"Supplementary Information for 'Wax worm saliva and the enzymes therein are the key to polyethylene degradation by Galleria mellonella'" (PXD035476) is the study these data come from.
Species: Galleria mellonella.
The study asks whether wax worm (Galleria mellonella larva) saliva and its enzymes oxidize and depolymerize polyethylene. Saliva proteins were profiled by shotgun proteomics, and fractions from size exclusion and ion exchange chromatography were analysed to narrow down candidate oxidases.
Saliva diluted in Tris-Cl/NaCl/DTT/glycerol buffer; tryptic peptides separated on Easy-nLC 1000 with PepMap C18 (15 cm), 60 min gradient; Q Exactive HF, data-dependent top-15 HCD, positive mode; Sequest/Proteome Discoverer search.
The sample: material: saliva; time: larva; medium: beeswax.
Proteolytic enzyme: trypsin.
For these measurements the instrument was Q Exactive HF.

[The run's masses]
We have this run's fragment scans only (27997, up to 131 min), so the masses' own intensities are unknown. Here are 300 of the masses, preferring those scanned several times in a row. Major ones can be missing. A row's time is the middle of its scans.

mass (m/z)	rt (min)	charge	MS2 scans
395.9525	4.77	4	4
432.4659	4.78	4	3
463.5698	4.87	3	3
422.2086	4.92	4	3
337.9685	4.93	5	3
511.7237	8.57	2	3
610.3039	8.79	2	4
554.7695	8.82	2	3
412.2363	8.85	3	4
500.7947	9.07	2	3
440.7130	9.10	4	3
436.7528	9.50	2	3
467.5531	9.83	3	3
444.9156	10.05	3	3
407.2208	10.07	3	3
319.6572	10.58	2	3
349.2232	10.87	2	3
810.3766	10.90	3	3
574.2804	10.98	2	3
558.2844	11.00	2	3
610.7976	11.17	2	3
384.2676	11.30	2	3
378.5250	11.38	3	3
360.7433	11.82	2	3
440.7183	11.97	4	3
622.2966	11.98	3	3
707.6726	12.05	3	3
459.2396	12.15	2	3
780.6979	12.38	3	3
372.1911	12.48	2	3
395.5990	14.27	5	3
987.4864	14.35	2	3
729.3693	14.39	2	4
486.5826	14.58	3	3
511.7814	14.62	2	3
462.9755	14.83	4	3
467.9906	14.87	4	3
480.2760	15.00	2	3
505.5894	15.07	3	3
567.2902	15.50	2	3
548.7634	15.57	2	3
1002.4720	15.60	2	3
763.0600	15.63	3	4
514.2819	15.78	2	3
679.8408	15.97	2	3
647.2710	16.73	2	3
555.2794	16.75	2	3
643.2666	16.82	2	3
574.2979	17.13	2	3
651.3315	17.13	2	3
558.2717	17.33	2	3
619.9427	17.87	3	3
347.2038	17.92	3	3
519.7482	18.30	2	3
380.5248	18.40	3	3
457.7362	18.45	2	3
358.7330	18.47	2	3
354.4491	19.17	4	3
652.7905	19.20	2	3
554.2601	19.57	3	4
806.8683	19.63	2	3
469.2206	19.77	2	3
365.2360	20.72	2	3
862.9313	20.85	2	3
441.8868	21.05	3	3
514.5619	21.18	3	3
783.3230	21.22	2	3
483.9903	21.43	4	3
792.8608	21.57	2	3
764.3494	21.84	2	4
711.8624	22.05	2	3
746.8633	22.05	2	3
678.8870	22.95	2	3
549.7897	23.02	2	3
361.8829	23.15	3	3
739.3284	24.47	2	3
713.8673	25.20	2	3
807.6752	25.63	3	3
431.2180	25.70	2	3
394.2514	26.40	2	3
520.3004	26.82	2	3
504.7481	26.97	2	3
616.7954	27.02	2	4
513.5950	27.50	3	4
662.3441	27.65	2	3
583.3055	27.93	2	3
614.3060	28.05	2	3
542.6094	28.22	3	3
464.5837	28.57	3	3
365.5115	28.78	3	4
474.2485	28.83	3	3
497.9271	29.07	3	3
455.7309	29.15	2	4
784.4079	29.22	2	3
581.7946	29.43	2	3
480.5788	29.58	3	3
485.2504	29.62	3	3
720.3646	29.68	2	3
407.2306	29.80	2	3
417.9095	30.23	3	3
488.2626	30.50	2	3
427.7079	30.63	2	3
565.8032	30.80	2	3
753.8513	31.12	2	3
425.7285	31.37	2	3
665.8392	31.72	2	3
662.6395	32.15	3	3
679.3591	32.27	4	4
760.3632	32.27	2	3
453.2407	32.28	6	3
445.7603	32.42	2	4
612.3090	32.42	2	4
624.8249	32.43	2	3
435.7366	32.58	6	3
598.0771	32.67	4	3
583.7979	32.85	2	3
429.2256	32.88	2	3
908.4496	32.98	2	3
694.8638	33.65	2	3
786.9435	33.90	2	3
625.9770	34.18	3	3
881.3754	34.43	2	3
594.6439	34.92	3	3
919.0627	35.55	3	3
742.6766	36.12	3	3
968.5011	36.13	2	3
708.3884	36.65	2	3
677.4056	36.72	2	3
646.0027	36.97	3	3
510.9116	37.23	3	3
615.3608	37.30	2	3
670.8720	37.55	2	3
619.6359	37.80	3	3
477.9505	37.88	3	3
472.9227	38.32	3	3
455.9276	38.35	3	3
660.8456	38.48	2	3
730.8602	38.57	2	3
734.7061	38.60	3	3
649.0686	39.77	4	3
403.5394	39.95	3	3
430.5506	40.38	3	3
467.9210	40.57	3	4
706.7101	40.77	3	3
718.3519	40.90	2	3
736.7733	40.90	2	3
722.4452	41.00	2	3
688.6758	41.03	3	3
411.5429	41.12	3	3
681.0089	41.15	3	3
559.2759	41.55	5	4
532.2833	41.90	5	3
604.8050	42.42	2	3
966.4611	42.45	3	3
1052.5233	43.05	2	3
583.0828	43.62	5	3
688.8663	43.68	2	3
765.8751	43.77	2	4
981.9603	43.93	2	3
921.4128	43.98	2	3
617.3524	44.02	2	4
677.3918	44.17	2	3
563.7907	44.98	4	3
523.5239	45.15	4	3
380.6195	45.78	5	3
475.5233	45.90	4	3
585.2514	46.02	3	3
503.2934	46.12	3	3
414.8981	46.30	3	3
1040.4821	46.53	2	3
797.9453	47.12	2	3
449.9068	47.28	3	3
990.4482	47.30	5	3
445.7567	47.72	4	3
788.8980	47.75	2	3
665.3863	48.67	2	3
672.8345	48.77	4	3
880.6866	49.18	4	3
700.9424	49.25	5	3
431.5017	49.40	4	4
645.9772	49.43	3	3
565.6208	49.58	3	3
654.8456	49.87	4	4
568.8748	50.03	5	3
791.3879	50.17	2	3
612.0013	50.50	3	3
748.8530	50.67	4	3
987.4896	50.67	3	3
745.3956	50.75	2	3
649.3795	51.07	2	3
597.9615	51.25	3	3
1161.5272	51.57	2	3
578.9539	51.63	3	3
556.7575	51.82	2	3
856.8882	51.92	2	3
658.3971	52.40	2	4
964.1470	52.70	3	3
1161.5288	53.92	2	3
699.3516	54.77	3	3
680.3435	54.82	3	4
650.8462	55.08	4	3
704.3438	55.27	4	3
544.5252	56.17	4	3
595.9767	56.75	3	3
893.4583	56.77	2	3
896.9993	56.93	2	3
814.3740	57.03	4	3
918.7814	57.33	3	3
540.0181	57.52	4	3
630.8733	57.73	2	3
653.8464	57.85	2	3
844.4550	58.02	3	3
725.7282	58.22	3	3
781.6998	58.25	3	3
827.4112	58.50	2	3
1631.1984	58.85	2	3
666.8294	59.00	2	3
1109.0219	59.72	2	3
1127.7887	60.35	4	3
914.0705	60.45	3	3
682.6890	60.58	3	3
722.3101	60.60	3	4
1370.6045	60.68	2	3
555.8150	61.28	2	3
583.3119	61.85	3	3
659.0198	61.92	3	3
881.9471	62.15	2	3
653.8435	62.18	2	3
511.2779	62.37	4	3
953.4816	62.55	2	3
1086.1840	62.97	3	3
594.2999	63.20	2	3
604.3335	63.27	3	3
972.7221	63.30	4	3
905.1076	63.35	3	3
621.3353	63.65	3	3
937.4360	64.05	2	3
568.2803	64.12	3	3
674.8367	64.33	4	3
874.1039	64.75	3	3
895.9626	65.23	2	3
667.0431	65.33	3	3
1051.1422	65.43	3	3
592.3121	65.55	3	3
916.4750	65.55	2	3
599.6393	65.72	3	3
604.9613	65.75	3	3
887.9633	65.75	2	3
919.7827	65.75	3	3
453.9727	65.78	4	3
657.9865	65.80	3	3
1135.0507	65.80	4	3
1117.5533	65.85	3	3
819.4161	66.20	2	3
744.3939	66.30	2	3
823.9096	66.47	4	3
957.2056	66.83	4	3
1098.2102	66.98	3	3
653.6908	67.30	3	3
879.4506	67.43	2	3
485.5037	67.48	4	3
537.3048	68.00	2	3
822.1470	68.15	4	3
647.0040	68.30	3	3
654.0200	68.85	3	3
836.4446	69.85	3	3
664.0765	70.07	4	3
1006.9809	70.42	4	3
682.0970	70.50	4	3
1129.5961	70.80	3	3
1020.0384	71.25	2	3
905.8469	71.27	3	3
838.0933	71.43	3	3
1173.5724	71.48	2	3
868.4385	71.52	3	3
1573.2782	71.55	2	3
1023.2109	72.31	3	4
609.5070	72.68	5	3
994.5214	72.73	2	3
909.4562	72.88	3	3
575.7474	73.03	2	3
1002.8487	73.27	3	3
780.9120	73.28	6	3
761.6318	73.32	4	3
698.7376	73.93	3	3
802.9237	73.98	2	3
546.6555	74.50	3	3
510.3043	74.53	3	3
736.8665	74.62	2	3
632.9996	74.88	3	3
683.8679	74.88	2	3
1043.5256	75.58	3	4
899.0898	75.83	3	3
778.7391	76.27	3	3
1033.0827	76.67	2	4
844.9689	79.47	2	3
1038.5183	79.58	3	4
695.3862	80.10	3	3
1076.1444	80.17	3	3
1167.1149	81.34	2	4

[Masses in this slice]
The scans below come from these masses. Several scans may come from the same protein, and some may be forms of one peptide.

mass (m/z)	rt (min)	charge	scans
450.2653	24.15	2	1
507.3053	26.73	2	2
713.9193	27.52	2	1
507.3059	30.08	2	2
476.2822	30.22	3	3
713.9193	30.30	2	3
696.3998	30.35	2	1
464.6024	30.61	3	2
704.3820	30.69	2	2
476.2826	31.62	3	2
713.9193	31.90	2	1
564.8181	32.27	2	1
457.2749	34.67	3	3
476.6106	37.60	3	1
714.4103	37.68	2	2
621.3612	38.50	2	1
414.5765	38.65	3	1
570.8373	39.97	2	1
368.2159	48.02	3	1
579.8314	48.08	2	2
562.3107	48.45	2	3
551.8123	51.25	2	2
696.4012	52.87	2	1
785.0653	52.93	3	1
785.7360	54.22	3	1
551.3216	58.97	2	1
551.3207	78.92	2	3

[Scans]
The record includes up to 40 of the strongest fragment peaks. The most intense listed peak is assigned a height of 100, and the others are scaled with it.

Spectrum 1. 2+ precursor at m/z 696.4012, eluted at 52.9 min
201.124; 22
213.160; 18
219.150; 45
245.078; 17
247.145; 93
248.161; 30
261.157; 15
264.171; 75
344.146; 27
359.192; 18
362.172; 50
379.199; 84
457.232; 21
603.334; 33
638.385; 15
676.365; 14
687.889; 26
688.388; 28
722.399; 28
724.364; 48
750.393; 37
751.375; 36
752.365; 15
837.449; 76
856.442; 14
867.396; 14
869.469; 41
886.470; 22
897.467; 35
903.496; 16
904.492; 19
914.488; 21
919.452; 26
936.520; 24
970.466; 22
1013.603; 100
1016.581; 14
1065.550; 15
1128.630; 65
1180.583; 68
Best hit: no peptide assigned

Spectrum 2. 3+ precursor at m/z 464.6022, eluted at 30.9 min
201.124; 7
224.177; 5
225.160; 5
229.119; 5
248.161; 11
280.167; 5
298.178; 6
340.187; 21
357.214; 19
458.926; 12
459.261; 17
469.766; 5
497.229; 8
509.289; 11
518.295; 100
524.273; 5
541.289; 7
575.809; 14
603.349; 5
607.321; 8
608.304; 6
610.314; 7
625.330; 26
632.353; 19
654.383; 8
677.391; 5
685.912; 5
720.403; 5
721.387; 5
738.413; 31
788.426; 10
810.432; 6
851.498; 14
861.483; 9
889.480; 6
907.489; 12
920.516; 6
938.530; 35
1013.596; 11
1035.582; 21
Best hit: no peptide assigned

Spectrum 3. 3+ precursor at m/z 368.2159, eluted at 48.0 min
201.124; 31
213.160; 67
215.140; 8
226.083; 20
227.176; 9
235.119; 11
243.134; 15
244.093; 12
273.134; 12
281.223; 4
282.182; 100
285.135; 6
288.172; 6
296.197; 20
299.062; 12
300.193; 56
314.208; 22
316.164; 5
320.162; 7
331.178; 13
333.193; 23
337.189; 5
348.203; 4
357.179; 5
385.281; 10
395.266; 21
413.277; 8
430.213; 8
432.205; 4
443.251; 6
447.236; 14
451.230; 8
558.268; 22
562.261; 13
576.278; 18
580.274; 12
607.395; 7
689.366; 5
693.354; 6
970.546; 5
Best hit: VLSLLENWK isolated at M+1
Assignment confidence: 99%
Next best: n/a
Fragment ions:
282.182: b3-H2O
213.160: b2
300.193: b3
201.124: internal-LS
333.193: y2
314.208: internal-LSL
558.268: y4-H2O
395.266: b4-H2O
226.083: internal-EN-H2O
296.197: internal-LSL-H2O
576.278: y4
243.134: internal-LE
447.236: y3
244.093: internal-EN
385.281: a4
227.176: internal-LL
215.140: internal-LE-CO
413.277: b4
430.213: y3-NH3
443.251: internal-SLLE
316.164: y2-NH3
357.179: internal-LEN
689.366: y5

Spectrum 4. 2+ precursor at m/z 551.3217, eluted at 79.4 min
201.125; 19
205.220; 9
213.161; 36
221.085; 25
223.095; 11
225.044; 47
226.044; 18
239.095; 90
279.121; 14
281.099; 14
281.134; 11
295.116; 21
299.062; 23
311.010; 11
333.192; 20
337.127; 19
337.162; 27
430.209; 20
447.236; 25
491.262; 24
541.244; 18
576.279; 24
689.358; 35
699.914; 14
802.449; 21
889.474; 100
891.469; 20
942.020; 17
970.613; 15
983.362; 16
Best hit: VLSLLENWK
Assignment confidence: 99%
Next best: n/a
Fragment ions:
889.474: y7
213.161: b2
689.358: y5
447.236: y3
576.279: y4
802.449: y6
333.192: y2
430.209: y3-NH3

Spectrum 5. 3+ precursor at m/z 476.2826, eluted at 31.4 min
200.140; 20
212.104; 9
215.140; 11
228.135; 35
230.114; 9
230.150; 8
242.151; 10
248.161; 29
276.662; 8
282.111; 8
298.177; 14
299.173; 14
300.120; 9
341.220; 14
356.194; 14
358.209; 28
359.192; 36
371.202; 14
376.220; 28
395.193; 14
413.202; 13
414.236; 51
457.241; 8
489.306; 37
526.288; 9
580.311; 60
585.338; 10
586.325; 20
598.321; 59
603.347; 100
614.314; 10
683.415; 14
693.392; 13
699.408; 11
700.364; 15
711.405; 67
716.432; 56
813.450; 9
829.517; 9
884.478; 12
Best hit: (cam)-KLDPSLLNIQTK
Assignment confidence: 50%
Next best: K(cam)LDPSLLNIQTK 15%; KLD(cam)PSLLNIQTK 5%
Fragment ions for the leading candidate:
603.347: y5
711.405: b6
580.311: b5-H2O
598.321: b5
716.432: y6
414.236: b3
489.306: y4
359.192: y3-NH3
228.135: internal-LN
248.161: y2
376.220: y3
358.209: y3-H2O
200.140: internal-LN-CO
586.325: y5-NH3
298.177: internal-PSL
683.415: a6
341.220: internal-LLN
356.194: internal-NIQ
413.202: internal-LDPS
693.392: b6-H2O
699.408: y6-NH3
242.151: internal-IQ
585.338: y5-H2O
230.114: internal-QT
212.104: internal-QT-H2O
829.517: y7
300.120: internal-DPS
282.111: internal-DPS-H2O
457.241: internal-NIQT
230.150: y2-H2O

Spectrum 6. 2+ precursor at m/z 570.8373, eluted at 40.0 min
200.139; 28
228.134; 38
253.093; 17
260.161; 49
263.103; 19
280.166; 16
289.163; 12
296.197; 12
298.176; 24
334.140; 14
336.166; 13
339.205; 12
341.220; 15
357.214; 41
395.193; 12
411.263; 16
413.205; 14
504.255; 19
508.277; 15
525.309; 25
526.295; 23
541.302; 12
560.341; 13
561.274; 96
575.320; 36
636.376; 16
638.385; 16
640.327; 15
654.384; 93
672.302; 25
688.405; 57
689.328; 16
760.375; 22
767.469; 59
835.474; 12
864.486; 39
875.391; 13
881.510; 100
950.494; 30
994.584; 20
Best hit: KLDPSLLNIQ
Assignment confidence: 99%
Next best: n/a
Fragment ions:
881.510: b8
654.384: b6
767.469: b7
260.161: y2
357.214: b3
864.486: b8-NH3
298.176: internal-PSL
636.376: b6-H2O
411.263: internal-PSLL
638.385: internal-PSLLNI
280.166: internal-PSL-H2O
341.220: internal-LLN
413.205: internal-LDPS
339.205: b3-H2O
541.302: b5

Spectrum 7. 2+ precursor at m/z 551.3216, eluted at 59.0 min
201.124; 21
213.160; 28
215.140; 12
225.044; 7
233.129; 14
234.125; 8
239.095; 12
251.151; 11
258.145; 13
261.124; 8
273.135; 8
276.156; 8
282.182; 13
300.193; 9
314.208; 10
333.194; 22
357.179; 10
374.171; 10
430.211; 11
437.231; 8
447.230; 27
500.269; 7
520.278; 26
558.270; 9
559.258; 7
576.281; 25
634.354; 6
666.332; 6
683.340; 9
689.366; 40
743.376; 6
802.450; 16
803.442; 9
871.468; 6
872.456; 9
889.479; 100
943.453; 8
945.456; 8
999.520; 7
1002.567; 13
Same precursor as scan 4, but 20 min earlier. The peaks in common include scan 4's b2, y2, y4, y5, y6 and y7.
Best hit: VLSLLENWK
Assignment confidence: 99%
Next best: n/a
Fragment ions:
889.479: y7
689.366: y5
213.160: b2
576.281: y4
333.194: y2
201.124: internal-LS
802.450: y6
1002.567: y8
282.182: b3-H2O
430.211: y3-NH3
357.179: internal-LEN
314.208: internal-LSL
300.193: b3
872.456: y7-NH3
558.270: y4-H2O
559.258: y4-NH3
871.468: y7-H2O

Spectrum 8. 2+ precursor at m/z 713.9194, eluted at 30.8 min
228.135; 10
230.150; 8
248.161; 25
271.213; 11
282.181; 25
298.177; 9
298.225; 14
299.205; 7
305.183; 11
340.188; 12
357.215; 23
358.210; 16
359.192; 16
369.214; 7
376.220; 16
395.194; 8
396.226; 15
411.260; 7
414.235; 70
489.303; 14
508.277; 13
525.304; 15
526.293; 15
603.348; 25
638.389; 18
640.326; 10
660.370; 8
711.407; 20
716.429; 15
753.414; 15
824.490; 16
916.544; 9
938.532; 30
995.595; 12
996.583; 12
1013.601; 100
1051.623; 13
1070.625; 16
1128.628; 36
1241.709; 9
Best hit: (cam)-KLDPSLLNIQTK
Assignment confidence: 70%
Next best: K(cam)LDPSLLNIQTK 15%
Fragment ions for the leading candidate:
1013.601: y9
414.235: b3
1128.628: y10
938.532: b8
282.181: b2-NH3
248.161: y2
603.348: y5
711.407: b6
638.389: internal-PSLLNI
824.490: b7
359.192: y3-NH3
376.220: y3
358.210: y3-H2O
525.304: internal-PSLLN
716.429: y6
396.226: b3-H2O
489.303: y4
1051.623: b9
996.583: y9-NH3
995.595: y9-H2O
271.213: a2
228.135: internal-LN
298.177: internal-PSL
1241.709: y11
916.544: y8
230.150: y2-H2O
299.205: b2
411.260: internal-PSLL

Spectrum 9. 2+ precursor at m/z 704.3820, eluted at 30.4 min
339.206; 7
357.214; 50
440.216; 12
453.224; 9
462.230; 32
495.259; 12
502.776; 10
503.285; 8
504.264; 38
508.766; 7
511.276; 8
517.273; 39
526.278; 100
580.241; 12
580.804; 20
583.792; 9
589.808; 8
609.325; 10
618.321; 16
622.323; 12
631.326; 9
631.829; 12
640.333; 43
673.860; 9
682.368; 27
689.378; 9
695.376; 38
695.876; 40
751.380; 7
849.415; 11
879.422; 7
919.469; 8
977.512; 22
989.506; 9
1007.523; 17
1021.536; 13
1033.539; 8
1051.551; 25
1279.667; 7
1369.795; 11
Best hit: no reliable match

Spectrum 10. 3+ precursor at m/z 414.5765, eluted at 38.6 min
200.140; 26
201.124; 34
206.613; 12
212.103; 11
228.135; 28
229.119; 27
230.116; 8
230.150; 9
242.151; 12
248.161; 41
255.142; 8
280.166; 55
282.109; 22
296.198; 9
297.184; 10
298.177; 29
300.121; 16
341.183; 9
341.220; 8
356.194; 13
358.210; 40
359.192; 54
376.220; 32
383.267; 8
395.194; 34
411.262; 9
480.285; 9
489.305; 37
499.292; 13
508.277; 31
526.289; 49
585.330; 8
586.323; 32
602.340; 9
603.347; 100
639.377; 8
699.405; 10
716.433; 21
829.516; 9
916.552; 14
Best hit: LDPSLLNIQTK
Assignment confidence: 99%
Next best: n/a
Fragment ions:
603.347: y5
359.192: y3-NH3
526.289: b5
248.161: y2
358.210: y3-H2O
489.305: y4
201.124: a2
395.194: b4-H2O
376.220: y3
586.323: y5-NH3
508.277: b5-H2O
298.177: a3
228.135: internal-LN
229.119: b2
200.140: internal-LN-CO
282.109: internal-DPS-H2O
716.433: y6
300.121: internal-DPS
916.552: y8
356.194: internal-NIQ
242.151: internal-IQ
212.103: internal-QT-H2O
699.405: y6-NH3
411.262: internal-PSLL
230.150: y2-H2O
829.516: y7
639.377: b6
341.220: internal-LLN
230.116: internal-QT

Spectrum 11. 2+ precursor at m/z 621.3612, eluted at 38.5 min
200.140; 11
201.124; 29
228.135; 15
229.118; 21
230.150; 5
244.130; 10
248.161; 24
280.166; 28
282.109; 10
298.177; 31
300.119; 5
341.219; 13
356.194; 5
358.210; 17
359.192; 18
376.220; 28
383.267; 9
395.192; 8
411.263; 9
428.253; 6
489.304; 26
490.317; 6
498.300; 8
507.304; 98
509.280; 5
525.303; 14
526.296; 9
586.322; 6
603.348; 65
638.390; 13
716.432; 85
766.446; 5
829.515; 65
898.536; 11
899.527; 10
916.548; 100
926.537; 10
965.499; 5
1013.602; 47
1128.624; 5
Same neutral mass as scan 10, at another charge and at about the same time. The peaks in common include scan 10's b2, y2, y3, y4, y5, y6, y7 and y8.
Best hit: LDPSLLNIQTK
Assignment confidence: 99%
Next best: n/a
Fragment ions:
916.548: y8
507.304: y9(2+)
716.432: y6
603.348: y5
829.515: y7
1013.602: y9
298.177: a3
201.124: a2
376.220: y3
489.304: y4
248.161: y2
229.118: b2
359.192: y3-NH3
358.210: y3-H2O
228.135: internal-LN
525.303: internal-PSLLN
341.219: internal-LLN
638.390: internal-PSLLNI
898.536: y8-H2O
200.140: internal-LN-CO
899.527: y8-NH3
282.109: internal-DPS-H2O
411.263: internal-PSLL
498.300: y9-H2O(2+)
395.192: b4-H2O
586.322: y5-NH3
428.253: internal-SLLN
356.194: internal-NIQ
1128.624: y10
300.119: internal-DPS
230.150: y2-H2O

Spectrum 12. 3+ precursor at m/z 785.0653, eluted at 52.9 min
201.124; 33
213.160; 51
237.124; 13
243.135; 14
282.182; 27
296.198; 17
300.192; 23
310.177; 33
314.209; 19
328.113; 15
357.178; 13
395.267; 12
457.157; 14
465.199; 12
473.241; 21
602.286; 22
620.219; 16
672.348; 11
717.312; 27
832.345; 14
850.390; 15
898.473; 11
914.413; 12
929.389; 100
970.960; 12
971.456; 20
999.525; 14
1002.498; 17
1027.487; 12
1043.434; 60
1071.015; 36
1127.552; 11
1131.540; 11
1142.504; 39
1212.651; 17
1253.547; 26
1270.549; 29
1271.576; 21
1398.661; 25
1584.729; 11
Compared with scan 7, this peptide measures about 1251.55 Da heavier. Recurring here: scan 7's b2 and b3. Moved by the same mass: scan 7's y2 to 1584.729 (y12 here).
Best hit: VLSLLENWKQVNPDDEYYK
Assignment confidence: 99%
Next best: n/a
Fragment ions:
929.389: y7
1043.434: y8
213.160: b2
1142.504: y9
1071.015: y17(2+)
201.124: internal-LS
310.177: y2
1270.549: y10
282.182: b3-H2O
717.312: y5
1253.547: y10-NH3
1398.661: y11
300.192: b3
602.286: y4
473.241: y3
971.456: y15(2+) iso1
314.209: internal-LSL
296.198: internal-LSL-H2O
620.219: internal-PDDEY
328.113: internal-PDD
832.345: y6
243.135: internal-LE
457.157: internal-PDDE
237.124: y3(2+)
357.178: internal-LEN
1027.487: y16(2+)
395.267: b4-H2O
465.199: y7(2+)
970.960: y15(2+)
914.413: y14(2+)
1127.552: y18(2+)
1584.729: y12

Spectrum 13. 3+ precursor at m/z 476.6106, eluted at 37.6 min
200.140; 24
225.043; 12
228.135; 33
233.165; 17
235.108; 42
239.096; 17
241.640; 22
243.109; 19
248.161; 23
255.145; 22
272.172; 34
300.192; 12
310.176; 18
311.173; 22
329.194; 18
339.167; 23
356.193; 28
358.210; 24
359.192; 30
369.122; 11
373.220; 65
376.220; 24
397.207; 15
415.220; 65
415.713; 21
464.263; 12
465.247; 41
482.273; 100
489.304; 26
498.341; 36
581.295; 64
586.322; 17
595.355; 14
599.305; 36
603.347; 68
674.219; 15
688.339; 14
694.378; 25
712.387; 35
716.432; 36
Compared with scan 11, this peptide measures about 186.10 Da heavier. Shared peaks include scan 11's y2, y3, y4, y5 and y6. Shifted by that mass: scan 11's b2 to 415.220 (b3 here).
Best hit: K(cm)LDPSLLNIQTK
Assignment confidence: 70%
Next best: n/a
Fragment ions:
603.347: y5
415.220: b3
581.295: b5-H2O
599.305: b5
716.432: y6
712.387: b6
228.135: internal-LN
359.192: y3-NH3
356.193: internal-NIQ
489.304: y4
694.378: b6-H2O
200.140: internal-LN-CO
376.220: y3
358.210: y3-H2O
248.161: y2
586.322: y5-NH3
397.207: b3-H2O
300.192: b2

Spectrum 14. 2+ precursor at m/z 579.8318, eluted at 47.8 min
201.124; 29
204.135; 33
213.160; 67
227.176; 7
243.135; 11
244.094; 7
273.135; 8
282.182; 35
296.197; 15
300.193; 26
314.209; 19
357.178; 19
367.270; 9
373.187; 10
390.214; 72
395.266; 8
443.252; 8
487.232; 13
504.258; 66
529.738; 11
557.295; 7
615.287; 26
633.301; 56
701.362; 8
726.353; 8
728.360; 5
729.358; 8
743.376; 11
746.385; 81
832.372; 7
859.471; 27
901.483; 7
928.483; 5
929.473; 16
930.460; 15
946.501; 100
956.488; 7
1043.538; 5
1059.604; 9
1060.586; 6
Best hit: unidentified

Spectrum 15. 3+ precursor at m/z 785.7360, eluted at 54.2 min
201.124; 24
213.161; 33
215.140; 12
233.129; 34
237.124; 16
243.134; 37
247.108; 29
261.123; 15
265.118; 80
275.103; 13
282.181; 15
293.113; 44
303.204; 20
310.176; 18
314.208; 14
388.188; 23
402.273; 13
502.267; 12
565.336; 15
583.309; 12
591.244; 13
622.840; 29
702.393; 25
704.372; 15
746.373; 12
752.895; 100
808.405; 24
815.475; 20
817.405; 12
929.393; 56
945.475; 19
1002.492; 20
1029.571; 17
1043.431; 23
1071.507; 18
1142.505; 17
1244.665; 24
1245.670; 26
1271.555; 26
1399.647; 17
Best hit: VLSLLENWKQ(deam)VNPDDEYYK isolated at M+1
Assignment confidence: 55%
Next best: VLSLLENWKQVNPDDEYYK isolated at M+2 30%
Fragment ions for the leading candidate:
929.393: y7
213.161: b2
1271.555: y10
1043.431: y8
1071.507: y17(2+)
310.176: y2
1142.505: y9
1399.647: y11
237.124: y3(2+)
282.181: b3-H2O
314.208: internal-LSL

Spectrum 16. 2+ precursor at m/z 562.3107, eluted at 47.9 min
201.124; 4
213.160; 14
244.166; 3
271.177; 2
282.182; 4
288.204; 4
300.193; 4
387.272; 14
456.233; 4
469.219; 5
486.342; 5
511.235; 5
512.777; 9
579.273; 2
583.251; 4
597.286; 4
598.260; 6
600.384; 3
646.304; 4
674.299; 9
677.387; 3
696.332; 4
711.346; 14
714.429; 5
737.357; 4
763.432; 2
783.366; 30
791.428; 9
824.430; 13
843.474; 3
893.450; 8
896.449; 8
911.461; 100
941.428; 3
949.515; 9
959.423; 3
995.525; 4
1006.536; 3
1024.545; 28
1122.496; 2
Compared with scan 4, the neutral mass is about 21.98 Da heavier. The peaks in common include scan 4's b2. Shifted by that mass: scan 4's y4 to 598.260, y5 to 711.346, y6 to 824.430, y7 to 911.461.
Best hit: VLSLLENWK plus a sodium ion in place of a proton (+21.982 Da), site not determined
Assignment confidence: 90%
Next best: n/a
Fragment ions:
911.461: y7
1024.545: y8
213.160: b2
711.346: y5
824.430: y6
512.777: y8(2+)
791.428: b7
893.450: y7-H2O
598.260: y4
300.193: b3
282.182: b3-H2O
456.233: y7(2+)
201.124: internal-LS
1006.536: y8-H2O
677.387: b6
763.432: a7

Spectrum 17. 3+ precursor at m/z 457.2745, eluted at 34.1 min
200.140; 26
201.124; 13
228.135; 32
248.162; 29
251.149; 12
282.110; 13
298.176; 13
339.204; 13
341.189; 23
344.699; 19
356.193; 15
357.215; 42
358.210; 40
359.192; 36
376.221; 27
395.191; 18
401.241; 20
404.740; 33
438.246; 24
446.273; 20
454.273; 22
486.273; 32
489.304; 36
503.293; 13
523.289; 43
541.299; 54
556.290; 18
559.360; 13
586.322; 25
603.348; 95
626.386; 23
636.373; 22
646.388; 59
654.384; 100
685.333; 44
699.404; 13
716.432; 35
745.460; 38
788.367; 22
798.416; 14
Compared with scan 11, the neutral mass is about 128.09 Da heavier. Recurring here: that scan's y2, y3, y4, y5 and y6. Shifted by that mass: that scan's b2 to 357.215 (b3 here).
Best hit: KLDPSLLNIQTK
Assignment confidence: 99%
Next best: n/a
Fragment ions:
654.384: b6
603.348: y5
541.299: b5
523.289: b5-H2O
357.215: b3
358.210: y3-H2O
489.304: y4
359.192: y3-NH3
716.432: y6
228.135: internal-LN
248.162: y2
376.221: y3
200.140: internal-LN-CO
586.322: y5-NH3
626.386: a6
454.273: b4
636.373: b6-H2O
356.193: internal-NIQ
201.124: internal-SL
339.204: b3-H2O
699.404: y6-NH3
298.176: internal-PSL

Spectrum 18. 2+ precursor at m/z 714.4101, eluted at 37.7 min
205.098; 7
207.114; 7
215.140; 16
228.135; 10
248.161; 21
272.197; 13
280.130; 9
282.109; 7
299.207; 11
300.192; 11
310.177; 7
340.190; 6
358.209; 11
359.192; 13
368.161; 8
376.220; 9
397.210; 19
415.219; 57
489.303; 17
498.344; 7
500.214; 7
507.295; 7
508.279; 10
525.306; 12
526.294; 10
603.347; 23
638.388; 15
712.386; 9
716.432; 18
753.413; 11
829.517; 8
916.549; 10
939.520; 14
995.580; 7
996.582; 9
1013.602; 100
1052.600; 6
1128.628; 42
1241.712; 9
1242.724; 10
Relative to scan 17, the neutral mass is about 58.00 Da heavier. Shared peaks include that scan's y2, y3, y4, y5 and y6. Shifted by that mass: that scan's b3 to 415.219, b6 to 712.386.
Best hit: K(cm)LDPSLLNIQTK
Assignment confidence: 70%
Next best: n/a
Fragment ions:
1013.602: y9
415.219: b3
1128.628: y10
603.347: y5
248.161: y2
397.210: b3-H2O
716.432: y6
489.303: y4
638.388: internal-PSLLNI
939.520: b8
272.197: a2
359.192: y3-NH3
525.306: internal-PSLLN
300.192: b2
358.209: y3-H2O
228.135: internal-LN
916.549: y8
1242.724: y11 iso1
996.582: y9-NH3
376.220: y3
1241.712: y11
712.386: b6
829.517: y7
1052.600: b9

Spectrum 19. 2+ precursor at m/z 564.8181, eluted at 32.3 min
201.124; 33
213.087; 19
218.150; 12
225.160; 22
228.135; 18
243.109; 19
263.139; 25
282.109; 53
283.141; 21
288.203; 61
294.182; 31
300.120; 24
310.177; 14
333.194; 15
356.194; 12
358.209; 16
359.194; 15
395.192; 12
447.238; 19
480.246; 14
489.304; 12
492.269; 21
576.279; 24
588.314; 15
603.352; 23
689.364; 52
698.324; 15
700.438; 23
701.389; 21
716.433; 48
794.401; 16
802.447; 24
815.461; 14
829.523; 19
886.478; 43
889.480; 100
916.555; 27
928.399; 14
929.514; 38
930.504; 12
Against scan 10, this peptide measures about 113.09 Da lighter. The peaks in common include scan 10's y4, y5, y6, y7 and y8.
Best hit: DPSLLNIQTK
Assignment confidence: 99%
Next best: n/a
Fragment ions:
282.109: b3-H2O
716.433: y6
916.555: y8
300.120: b3
603.352: y5
829.523: y7
213.087: b2
358.209: y3-H2O
359.194: y3-NH3
356.194: internal-NIQ
489.304: y4
395.192: b4-H2O

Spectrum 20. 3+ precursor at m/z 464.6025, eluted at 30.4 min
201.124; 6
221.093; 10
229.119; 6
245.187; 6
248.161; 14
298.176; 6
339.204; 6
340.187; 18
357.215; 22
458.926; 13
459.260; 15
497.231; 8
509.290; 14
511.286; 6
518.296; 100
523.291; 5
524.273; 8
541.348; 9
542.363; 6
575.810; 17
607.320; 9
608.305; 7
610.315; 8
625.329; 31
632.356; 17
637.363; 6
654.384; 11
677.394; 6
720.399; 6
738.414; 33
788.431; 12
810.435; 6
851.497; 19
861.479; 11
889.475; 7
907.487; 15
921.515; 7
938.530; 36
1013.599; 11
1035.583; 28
Best hit: unidentified

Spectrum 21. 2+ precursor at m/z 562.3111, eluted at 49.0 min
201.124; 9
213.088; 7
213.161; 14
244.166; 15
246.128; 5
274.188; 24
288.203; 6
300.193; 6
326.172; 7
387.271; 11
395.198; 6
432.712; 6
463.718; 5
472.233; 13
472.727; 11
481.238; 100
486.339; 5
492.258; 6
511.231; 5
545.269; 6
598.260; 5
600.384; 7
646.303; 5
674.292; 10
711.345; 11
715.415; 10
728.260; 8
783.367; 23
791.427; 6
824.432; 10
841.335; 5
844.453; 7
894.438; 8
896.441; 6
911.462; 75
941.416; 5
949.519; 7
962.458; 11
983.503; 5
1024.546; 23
The same precursor as scan 16. Shared peaks include scan 16's b2, b3, b7, y4, y5, y6, y7 and y8.
Best hit: VLSLLENWK with a sodium ion in place of a proton (+21.982 Da); the site is not settled
Assignment confidence: 90%
Next best: n/a
Fragment ions:
911.462: y7
1024.546: y8
213.161: b2
711.345: y5
824.432: y6
894.438: y7-NH3
300.193: b3
791.427: b7
598.260: y4

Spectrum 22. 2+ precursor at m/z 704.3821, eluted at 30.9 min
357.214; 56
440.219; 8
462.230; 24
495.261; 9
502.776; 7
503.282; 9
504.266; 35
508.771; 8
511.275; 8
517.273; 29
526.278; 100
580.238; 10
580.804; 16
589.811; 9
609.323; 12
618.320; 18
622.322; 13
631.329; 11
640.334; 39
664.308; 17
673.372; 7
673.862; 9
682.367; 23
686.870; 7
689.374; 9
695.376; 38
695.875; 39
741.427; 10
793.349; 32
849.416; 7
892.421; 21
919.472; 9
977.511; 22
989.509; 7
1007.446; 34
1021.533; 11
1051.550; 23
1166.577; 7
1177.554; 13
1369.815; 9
Best hit: no peptide assigned

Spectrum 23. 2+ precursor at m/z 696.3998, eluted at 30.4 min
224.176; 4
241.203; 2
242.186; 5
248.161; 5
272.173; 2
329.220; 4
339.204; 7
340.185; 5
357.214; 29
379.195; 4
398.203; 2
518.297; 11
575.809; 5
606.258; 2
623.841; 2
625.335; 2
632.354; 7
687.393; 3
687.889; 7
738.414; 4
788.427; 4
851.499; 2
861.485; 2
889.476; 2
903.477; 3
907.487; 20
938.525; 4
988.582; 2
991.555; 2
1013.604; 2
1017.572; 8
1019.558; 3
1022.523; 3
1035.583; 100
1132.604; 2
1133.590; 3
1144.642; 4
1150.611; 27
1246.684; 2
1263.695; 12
Best hit: not identified

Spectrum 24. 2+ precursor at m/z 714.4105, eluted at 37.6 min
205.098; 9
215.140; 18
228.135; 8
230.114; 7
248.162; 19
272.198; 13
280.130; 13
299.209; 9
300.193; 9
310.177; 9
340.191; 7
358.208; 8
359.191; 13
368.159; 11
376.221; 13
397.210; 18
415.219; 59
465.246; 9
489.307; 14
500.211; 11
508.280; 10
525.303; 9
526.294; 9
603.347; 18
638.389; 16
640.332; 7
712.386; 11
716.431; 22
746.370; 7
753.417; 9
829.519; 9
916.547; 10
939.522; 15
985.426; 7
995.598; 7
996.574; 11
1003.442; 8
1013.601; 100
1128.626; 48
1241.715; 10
Relative to scan 17, the neutral mass is about 58.00 Da heavier. Recurring here: scan 17's y2, y3, y4, y5 and y6. Shifted by that mass: that scan's b3 to 415.219, b6 to 712.386.
Best hit: K(cm)LDPSLLNIQTK
Assignment confidence: 70%
Next best: (cm)-KLDPSLLNIQTK 5%
Fragment ions for the leading candidate:
1013.601: y9
415.219: b3
1128.626: y10
716.431: y6
248.162: y2
397.210: b3-H2O
603.347: y5
638.389: internal-PSLLNI
939.522: b8
489.307: y4
272.198: a2
376.221: y3
359.191: y3-NH3
712.386: b6
996.574: y9-NH3
1241.715: y11
916.547: y8
525.303: internal-PSLLN
829.519: y7
300.193: b2
228.135: internal-LN
358.208: y3-H2O
230.114: internal-QT
995.598: y9-H2O

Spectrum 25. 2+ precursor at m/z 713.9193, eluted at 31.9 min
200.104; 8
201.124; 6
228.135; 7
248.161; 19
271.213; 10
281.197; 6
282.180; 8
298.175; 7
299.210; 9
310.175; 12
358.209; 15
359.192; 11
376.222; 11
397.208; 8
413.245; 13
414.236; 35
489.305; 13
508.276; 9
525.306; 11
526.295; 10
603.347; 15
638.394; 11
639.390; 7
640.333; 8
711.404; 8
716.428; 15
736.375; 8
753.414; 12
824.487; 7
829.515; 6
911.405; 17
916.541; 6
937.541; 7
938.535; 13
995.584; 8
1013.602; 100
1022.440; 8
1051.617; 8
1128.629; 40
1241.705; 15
Against scan 17, the neutral mass is about 57.02 Da heavier. Recurring here: scan 17's y2, y3, y4, y5 and y6. Moved by the same mass: that scan's b3 to 414.236, b6 to 711.404.
Best hit: (cam)-KLDPSLLNIQTK
Assignment confidence: 75%
Next best: K(cam)LDPSLLNIQTK 15%
Fragment ions for the leading candidate:
1013.602: y9
1128.629: y10
414.236: b3
248.161: y2
716.428: y6
1241.705: y11
603.347: y5
358.209: y3-H2O
938.535: b8
489.305: y4
376.222: y3
359.192: y3-NH3
525.306: internal-PSLLN
271.213: a2
299.210: b2
1051.617: b9
397.208: b3-NH3
282.180: b2-NH3
995.584: y9-H2O
711.404: b6
824.487: b7
228.135: internal-LN
298.175: internal-PSL
201.124: internal-SL
829.515: y7
281.197: b2-H2O
916.541: y8

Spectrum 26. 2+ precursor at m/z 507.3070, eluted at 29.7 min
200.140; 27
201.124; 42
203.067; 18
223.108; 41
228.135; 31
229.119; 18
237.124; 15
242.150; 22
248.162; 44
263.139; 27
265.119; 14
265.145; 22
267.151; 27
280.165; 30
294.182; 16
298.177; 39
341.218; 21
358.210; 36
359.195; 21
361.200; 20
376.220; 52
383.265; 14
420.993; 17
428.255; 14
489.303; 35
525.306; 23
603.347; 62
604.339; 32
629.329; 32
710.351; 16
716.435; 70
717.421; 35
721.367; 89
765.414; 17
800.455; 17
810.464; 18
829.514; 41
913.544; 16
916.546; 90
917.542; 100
Relative to scan 19, the neutral mass is about 115.02 Da lighter. Shared peaks include scan 19's y4, y5, y6, y7 and y8.
Best hit: PSLLNIQTK
Assignment confidence: 99%
Next best: n/a
Fragment ions:
917.542: y8 iso1
916.546: y8
716.435: y6
603.347: y5
376.220: y3
248.162: y2
201.124: internal-SL
829.514: y7
298.177: b3
358.210: y3-H2O
489.303: y4
228.135: internal-LN
280.165: b3-H2O
200.140: internal-LN-CO
525.306: b5
242.150: internal-IQ
359.195: y3-NH3
341.218: internal-LLN
428.255: internal-SLLN

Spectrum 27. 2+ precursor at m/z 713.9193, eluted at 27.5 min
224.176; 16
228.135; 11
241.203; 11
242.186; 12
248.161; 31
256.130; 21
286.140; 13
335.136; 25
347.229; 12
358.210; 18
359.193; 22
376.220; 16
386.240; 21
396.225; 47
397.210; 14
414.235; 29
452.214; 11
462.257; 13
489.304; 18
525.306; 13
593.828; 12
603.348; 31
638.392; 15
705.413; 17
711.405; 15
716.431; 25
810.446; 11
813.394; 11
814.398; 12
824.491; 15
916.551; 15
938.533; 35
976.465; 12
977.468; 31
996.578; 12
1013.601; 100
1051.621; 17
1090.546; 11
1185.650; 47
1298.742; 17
Against scan 17, this peptide measures about 57.02 Da heavier. Shared peaks include that scan's y2, y3, y4, y5 and y6. Shifted by that mass: that scan's b3 to 414.235, b6 to 711.405.
Best hit: KLD(cam)PSLLNIQTK
Assignment confidence: 90%
Next best: n/a
Fragment ions:
1013.601: y9
396.225: b3-H2O
1185.650: y10
938.533: b8
603.348: y5
248.161: y2
414.235: b3
716.431: y6
359.193: y3-NH3
386.240: a3
489.304: y4
358.210: y3-H2O
1298.742: y11
1051.621: b9
224.176: b2-H2O
376.220: y3
824.491: b7
711.405: b6
638.392: internal-PSLLNI
916.551: y8
397.210: b3-NH3
286.140: internal-LD(cam)
525.306: internal-PSLLN
996.578: y9-NH3
242.186: b2
228.135: internal-LN

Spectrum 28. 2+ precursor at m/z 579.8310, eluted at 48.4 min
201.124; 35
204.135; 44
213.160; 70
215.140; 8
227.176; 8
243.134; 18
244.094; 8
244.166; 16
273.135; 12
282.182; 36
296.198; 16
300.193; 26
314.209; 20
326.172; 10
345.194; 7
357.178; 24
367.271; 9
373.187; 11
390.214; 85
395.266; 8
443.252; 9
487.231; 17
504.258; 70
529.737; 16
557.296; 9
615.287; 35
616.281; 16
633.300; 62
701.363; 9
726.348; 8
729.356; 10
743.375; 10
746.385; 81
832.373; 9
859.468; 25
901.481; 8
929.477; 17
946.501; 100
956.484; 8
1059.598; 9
Best hit: no peptide assigned

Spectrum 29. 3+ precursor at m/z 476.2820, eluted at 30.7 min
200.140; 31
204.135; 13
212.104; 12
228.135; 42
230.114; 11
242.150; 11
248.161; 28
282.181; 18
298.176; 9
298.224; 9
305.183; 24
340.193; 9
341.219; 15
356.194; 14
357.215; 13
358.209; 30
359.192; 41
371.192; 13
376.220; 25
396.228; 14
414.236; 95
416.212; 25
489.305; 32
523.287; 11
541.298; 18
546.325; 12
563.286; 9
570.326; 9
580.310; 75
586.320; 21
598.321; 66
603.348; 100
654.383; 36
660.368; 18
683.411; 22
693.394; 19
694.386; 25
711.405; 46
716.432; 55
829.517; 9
The same neutral mass as scan 27, in a different charge state, but 3 min later. A modification may sit on another residue here, which would move the fragments between the two sites. Recurring here: scan 27's b3, b6, y2, y3, y4, y5 and y6.
Best hit: (cam)-KLDPSLLNIQTK
Assignment confidence: 55%
Next best: K(cam)LDPSLLNIQTK 15%
Fragment ions for the leading candidate:
603.348: y5
414.236: b3
580.310: b5-H2O
598.321: b5
716.432: y6
711.405: b6
228.135: internal-LN
359.192: y3-NH3
489.305: y4
200.140: internal-LN-CO
358.209: y3-H2O
248.161: y2
376.220: y3
694.386: b6-NH3
683.411: a6
586.320: y5-NH3
693.394: b6-H2O
282.181: b2-NH3
341.219: internal-LLN
396.228: b3-H2O
356.194: internal-NIQ
212.104: internal-QT-H2O
230.114: internal-QT
242.150: internal-IQ
298.176: internal-PSL
829.517: y7
570.326: a5

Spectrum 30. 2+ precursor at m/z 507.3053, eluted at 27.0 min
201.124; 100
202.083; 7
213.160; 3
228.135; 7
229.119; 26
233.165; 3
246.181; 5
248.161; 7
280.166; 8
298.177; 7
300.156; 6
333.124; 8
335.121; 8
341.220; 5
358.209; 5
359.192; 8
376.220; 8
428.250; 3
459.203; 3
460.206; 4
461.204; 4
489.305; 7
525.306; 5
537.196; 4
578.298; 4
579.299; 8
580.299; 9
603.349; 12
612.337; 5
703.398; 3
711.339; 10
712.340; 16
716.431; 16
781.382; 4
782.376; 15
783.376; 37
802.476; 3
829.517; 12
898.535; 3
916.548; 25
The same precursor as scan 26, but 3 min earlier. Recurring here: scan 26's b5, y2, y3, y4, y5, y6, y7 and y8.
Best hit: PSLLNIQTK
Assignment confidence: 99%
Next best: n/a
Fragment ions:
916.548: y8
716.431: y6
603.349: y5
829.517: y7
376.220: y3
280.166: b3-H2O
359.192: y3-NH3
489.305: y4
248.161: y2
298.177: b3
358.209: y3-H2O
341.220: internal-LLN
525.306: b5
428.250: internal-SLLN
898.535: y8-H2O

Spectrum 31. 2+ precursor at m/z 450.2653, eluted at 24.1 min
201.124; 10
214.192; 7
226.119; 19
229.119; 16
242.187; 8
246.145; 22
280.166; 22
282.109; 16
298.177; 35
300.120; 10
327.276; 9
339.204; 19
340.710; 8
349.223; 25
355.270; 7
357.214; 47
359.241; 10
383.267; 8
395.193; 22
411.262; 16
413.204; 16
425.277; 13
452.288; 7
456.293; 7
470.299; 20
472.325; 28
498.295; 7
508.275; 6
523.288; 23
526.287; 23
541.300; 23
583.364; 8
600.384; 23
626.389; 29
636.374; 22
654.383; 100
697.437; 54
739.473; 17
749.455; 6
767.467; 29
Against scan 6, this peptide measures about 241.14 Da lighter. The peaks in common include scan 6's b3, b5, b6 and b7.
Best hit: KLDPSLLN
Assignment confidence: 98%
Next best: n/a
Fragment ions:
654.383: b6
357.214: b3
298.177: internal-PSL
767.467: b7
626.389: a6
523.288: b5-H2O
541.300: b5
526.287: y5-NH3
280.166: internal-PSL-H2O
636.374: b6-H2O
246.145: y2
339.204: b3-H2O
739.473: a7
413.204: internal-LDPS
229.119: y2-NH3
411.262: internal-PSLL
282.109: internal-DPS-H2O
300.120: internal-DPS
201.124: internal-SL
242.187: b2
214.192: a2
749.455: b7-H2O

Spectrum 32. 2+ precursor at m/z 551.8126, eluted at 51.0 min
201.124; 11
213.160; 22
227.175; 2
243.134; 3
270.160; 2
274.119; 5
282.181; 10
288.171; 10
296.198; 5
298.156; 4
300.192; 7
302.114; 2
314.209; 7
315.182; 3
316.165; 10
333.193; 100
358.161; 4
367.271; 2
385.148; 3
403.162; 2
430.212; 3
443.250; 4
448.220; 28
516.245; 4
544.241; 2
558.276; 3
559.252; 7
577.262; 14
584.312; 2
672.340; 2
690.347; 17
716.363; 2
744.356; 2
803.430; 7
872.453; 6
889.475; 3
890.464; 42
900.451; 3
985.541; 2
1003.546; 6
Compared with scan 4, this peptide measures about 0.98 Da heavier. The peaks in common include that scan's b2 and y2. Shifted by that mass: scan 4's y3 to 448.220, y4 to 577.262, y5 to 690.347, y6 to 803.430, y7 to 890.464.
Best hit: VLSLLEN(deam)WK
Assignment confidence: 99%
Next best: n/a
Fragment ions:
333.193: y2
890.464: y7
448.220: y3
213.160: b2
690.347: y5
577.262: y4
201.124: internal-LS
282.181: b3-H2O
316.165: y2-NH3
803.430: y6
300.192: b3
314.209: internal-LSL
559.252: y4-H2O
1003.546: y8
872.453: y7-H2O
296.198: internal-LSL-H2O
274.119: internal-N(deam)W-CO
443.250: internal-SLLE
358.161: internal-LEN(deam)
243.134: internal-LE
315.182: y2-H2O
430.212: y3-H2O
672.340: y5-H2O
544.241: internal-LEN(deam)W
302.114: internal-N(deam)W
985.541: y8-H2O
227.175: internal-LL

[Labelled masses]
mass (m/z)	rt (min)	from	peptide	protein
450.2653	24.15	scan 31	KLDPSLLN	LOC113516268
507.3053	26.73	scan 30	PSLLNIQTK	LOC113516268
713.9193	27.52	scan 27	KLD(cam)PSLLNIQTK	LOC113516268
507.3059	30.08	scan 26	PSLLNIQTK	LOC113516268
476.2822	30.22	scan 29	(cam)-KLDPSLLNIQTK (uncertain)	LOC113516268, if the peptide is right
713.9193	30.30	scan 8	(cam)-KLDPSLLNIQTK (site uncertain)	LOC113516268
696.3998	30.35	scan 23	no label	-
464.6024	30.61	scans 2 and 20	no label	-
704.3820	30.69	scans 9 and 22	no label	-
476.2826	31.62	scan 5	(cam)-KLDPSLLNIQTK (uncertain)	LOC113516268, if the peptide is right
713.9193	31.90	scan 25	(cam)-KLDPSLLNIQTK (site uncertain)	LOC113516268
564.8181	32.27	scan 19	DPSLLNIQTK	LOC113516268
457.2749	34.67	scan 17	KLDPSLLNIQTK	LOC113516268
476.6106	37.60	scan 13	K(cm)LDPSLLNIQTK (uncertain)	LOC113516268, if the peptide is right
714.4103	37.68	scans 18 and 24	K(cm)LDPSLLNIQTK (uncertain)	LOC113516268, if the peptide is right
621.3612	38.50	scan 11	LDPSLLNIQTK	LOC113516268
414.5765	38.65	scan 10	LDPSLLNIQTK	LOC113516268
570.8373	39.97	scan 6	KLDPSLLNIQ	LOC113516268
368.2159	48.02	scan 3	VLSLLENWK isolated at M+1	LOC113516268
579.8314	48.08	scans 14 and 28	no label	-
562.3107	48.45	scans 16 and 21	VLSLLENWK with a sodium ion in place of a proton (+21.982 Da); the site is not settled	LOC113516268
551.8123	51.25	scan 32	VLSLLEN(deam)WK	LOC113516268
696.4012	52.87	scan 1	no label	-
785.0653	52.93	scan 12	VLSLLENWKQVNPDDEYYK	LOC113516268
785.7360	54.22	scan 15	VLSLLENWKQ(deam)VNPDDEYYK isolated at M+1 (uncertain)	LOC113516268
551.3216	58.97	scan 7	VLSLLENWK	LOC113516268
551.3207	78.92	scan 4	VLSLLENWK	LOC113516268

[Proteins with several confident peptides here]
- Scans 3, 4, 6, 7, 8, 10, 11, 12, 15, 16, 17, 19, 21, 25, 26, 27, 30, 31 and 32: 8 peptides of Arylphorin (LOC113516268, Q24995). These scans cover residues 29-59 of its 702 residues. Scans 5, 13, 18, 24 and 29 may belong here too.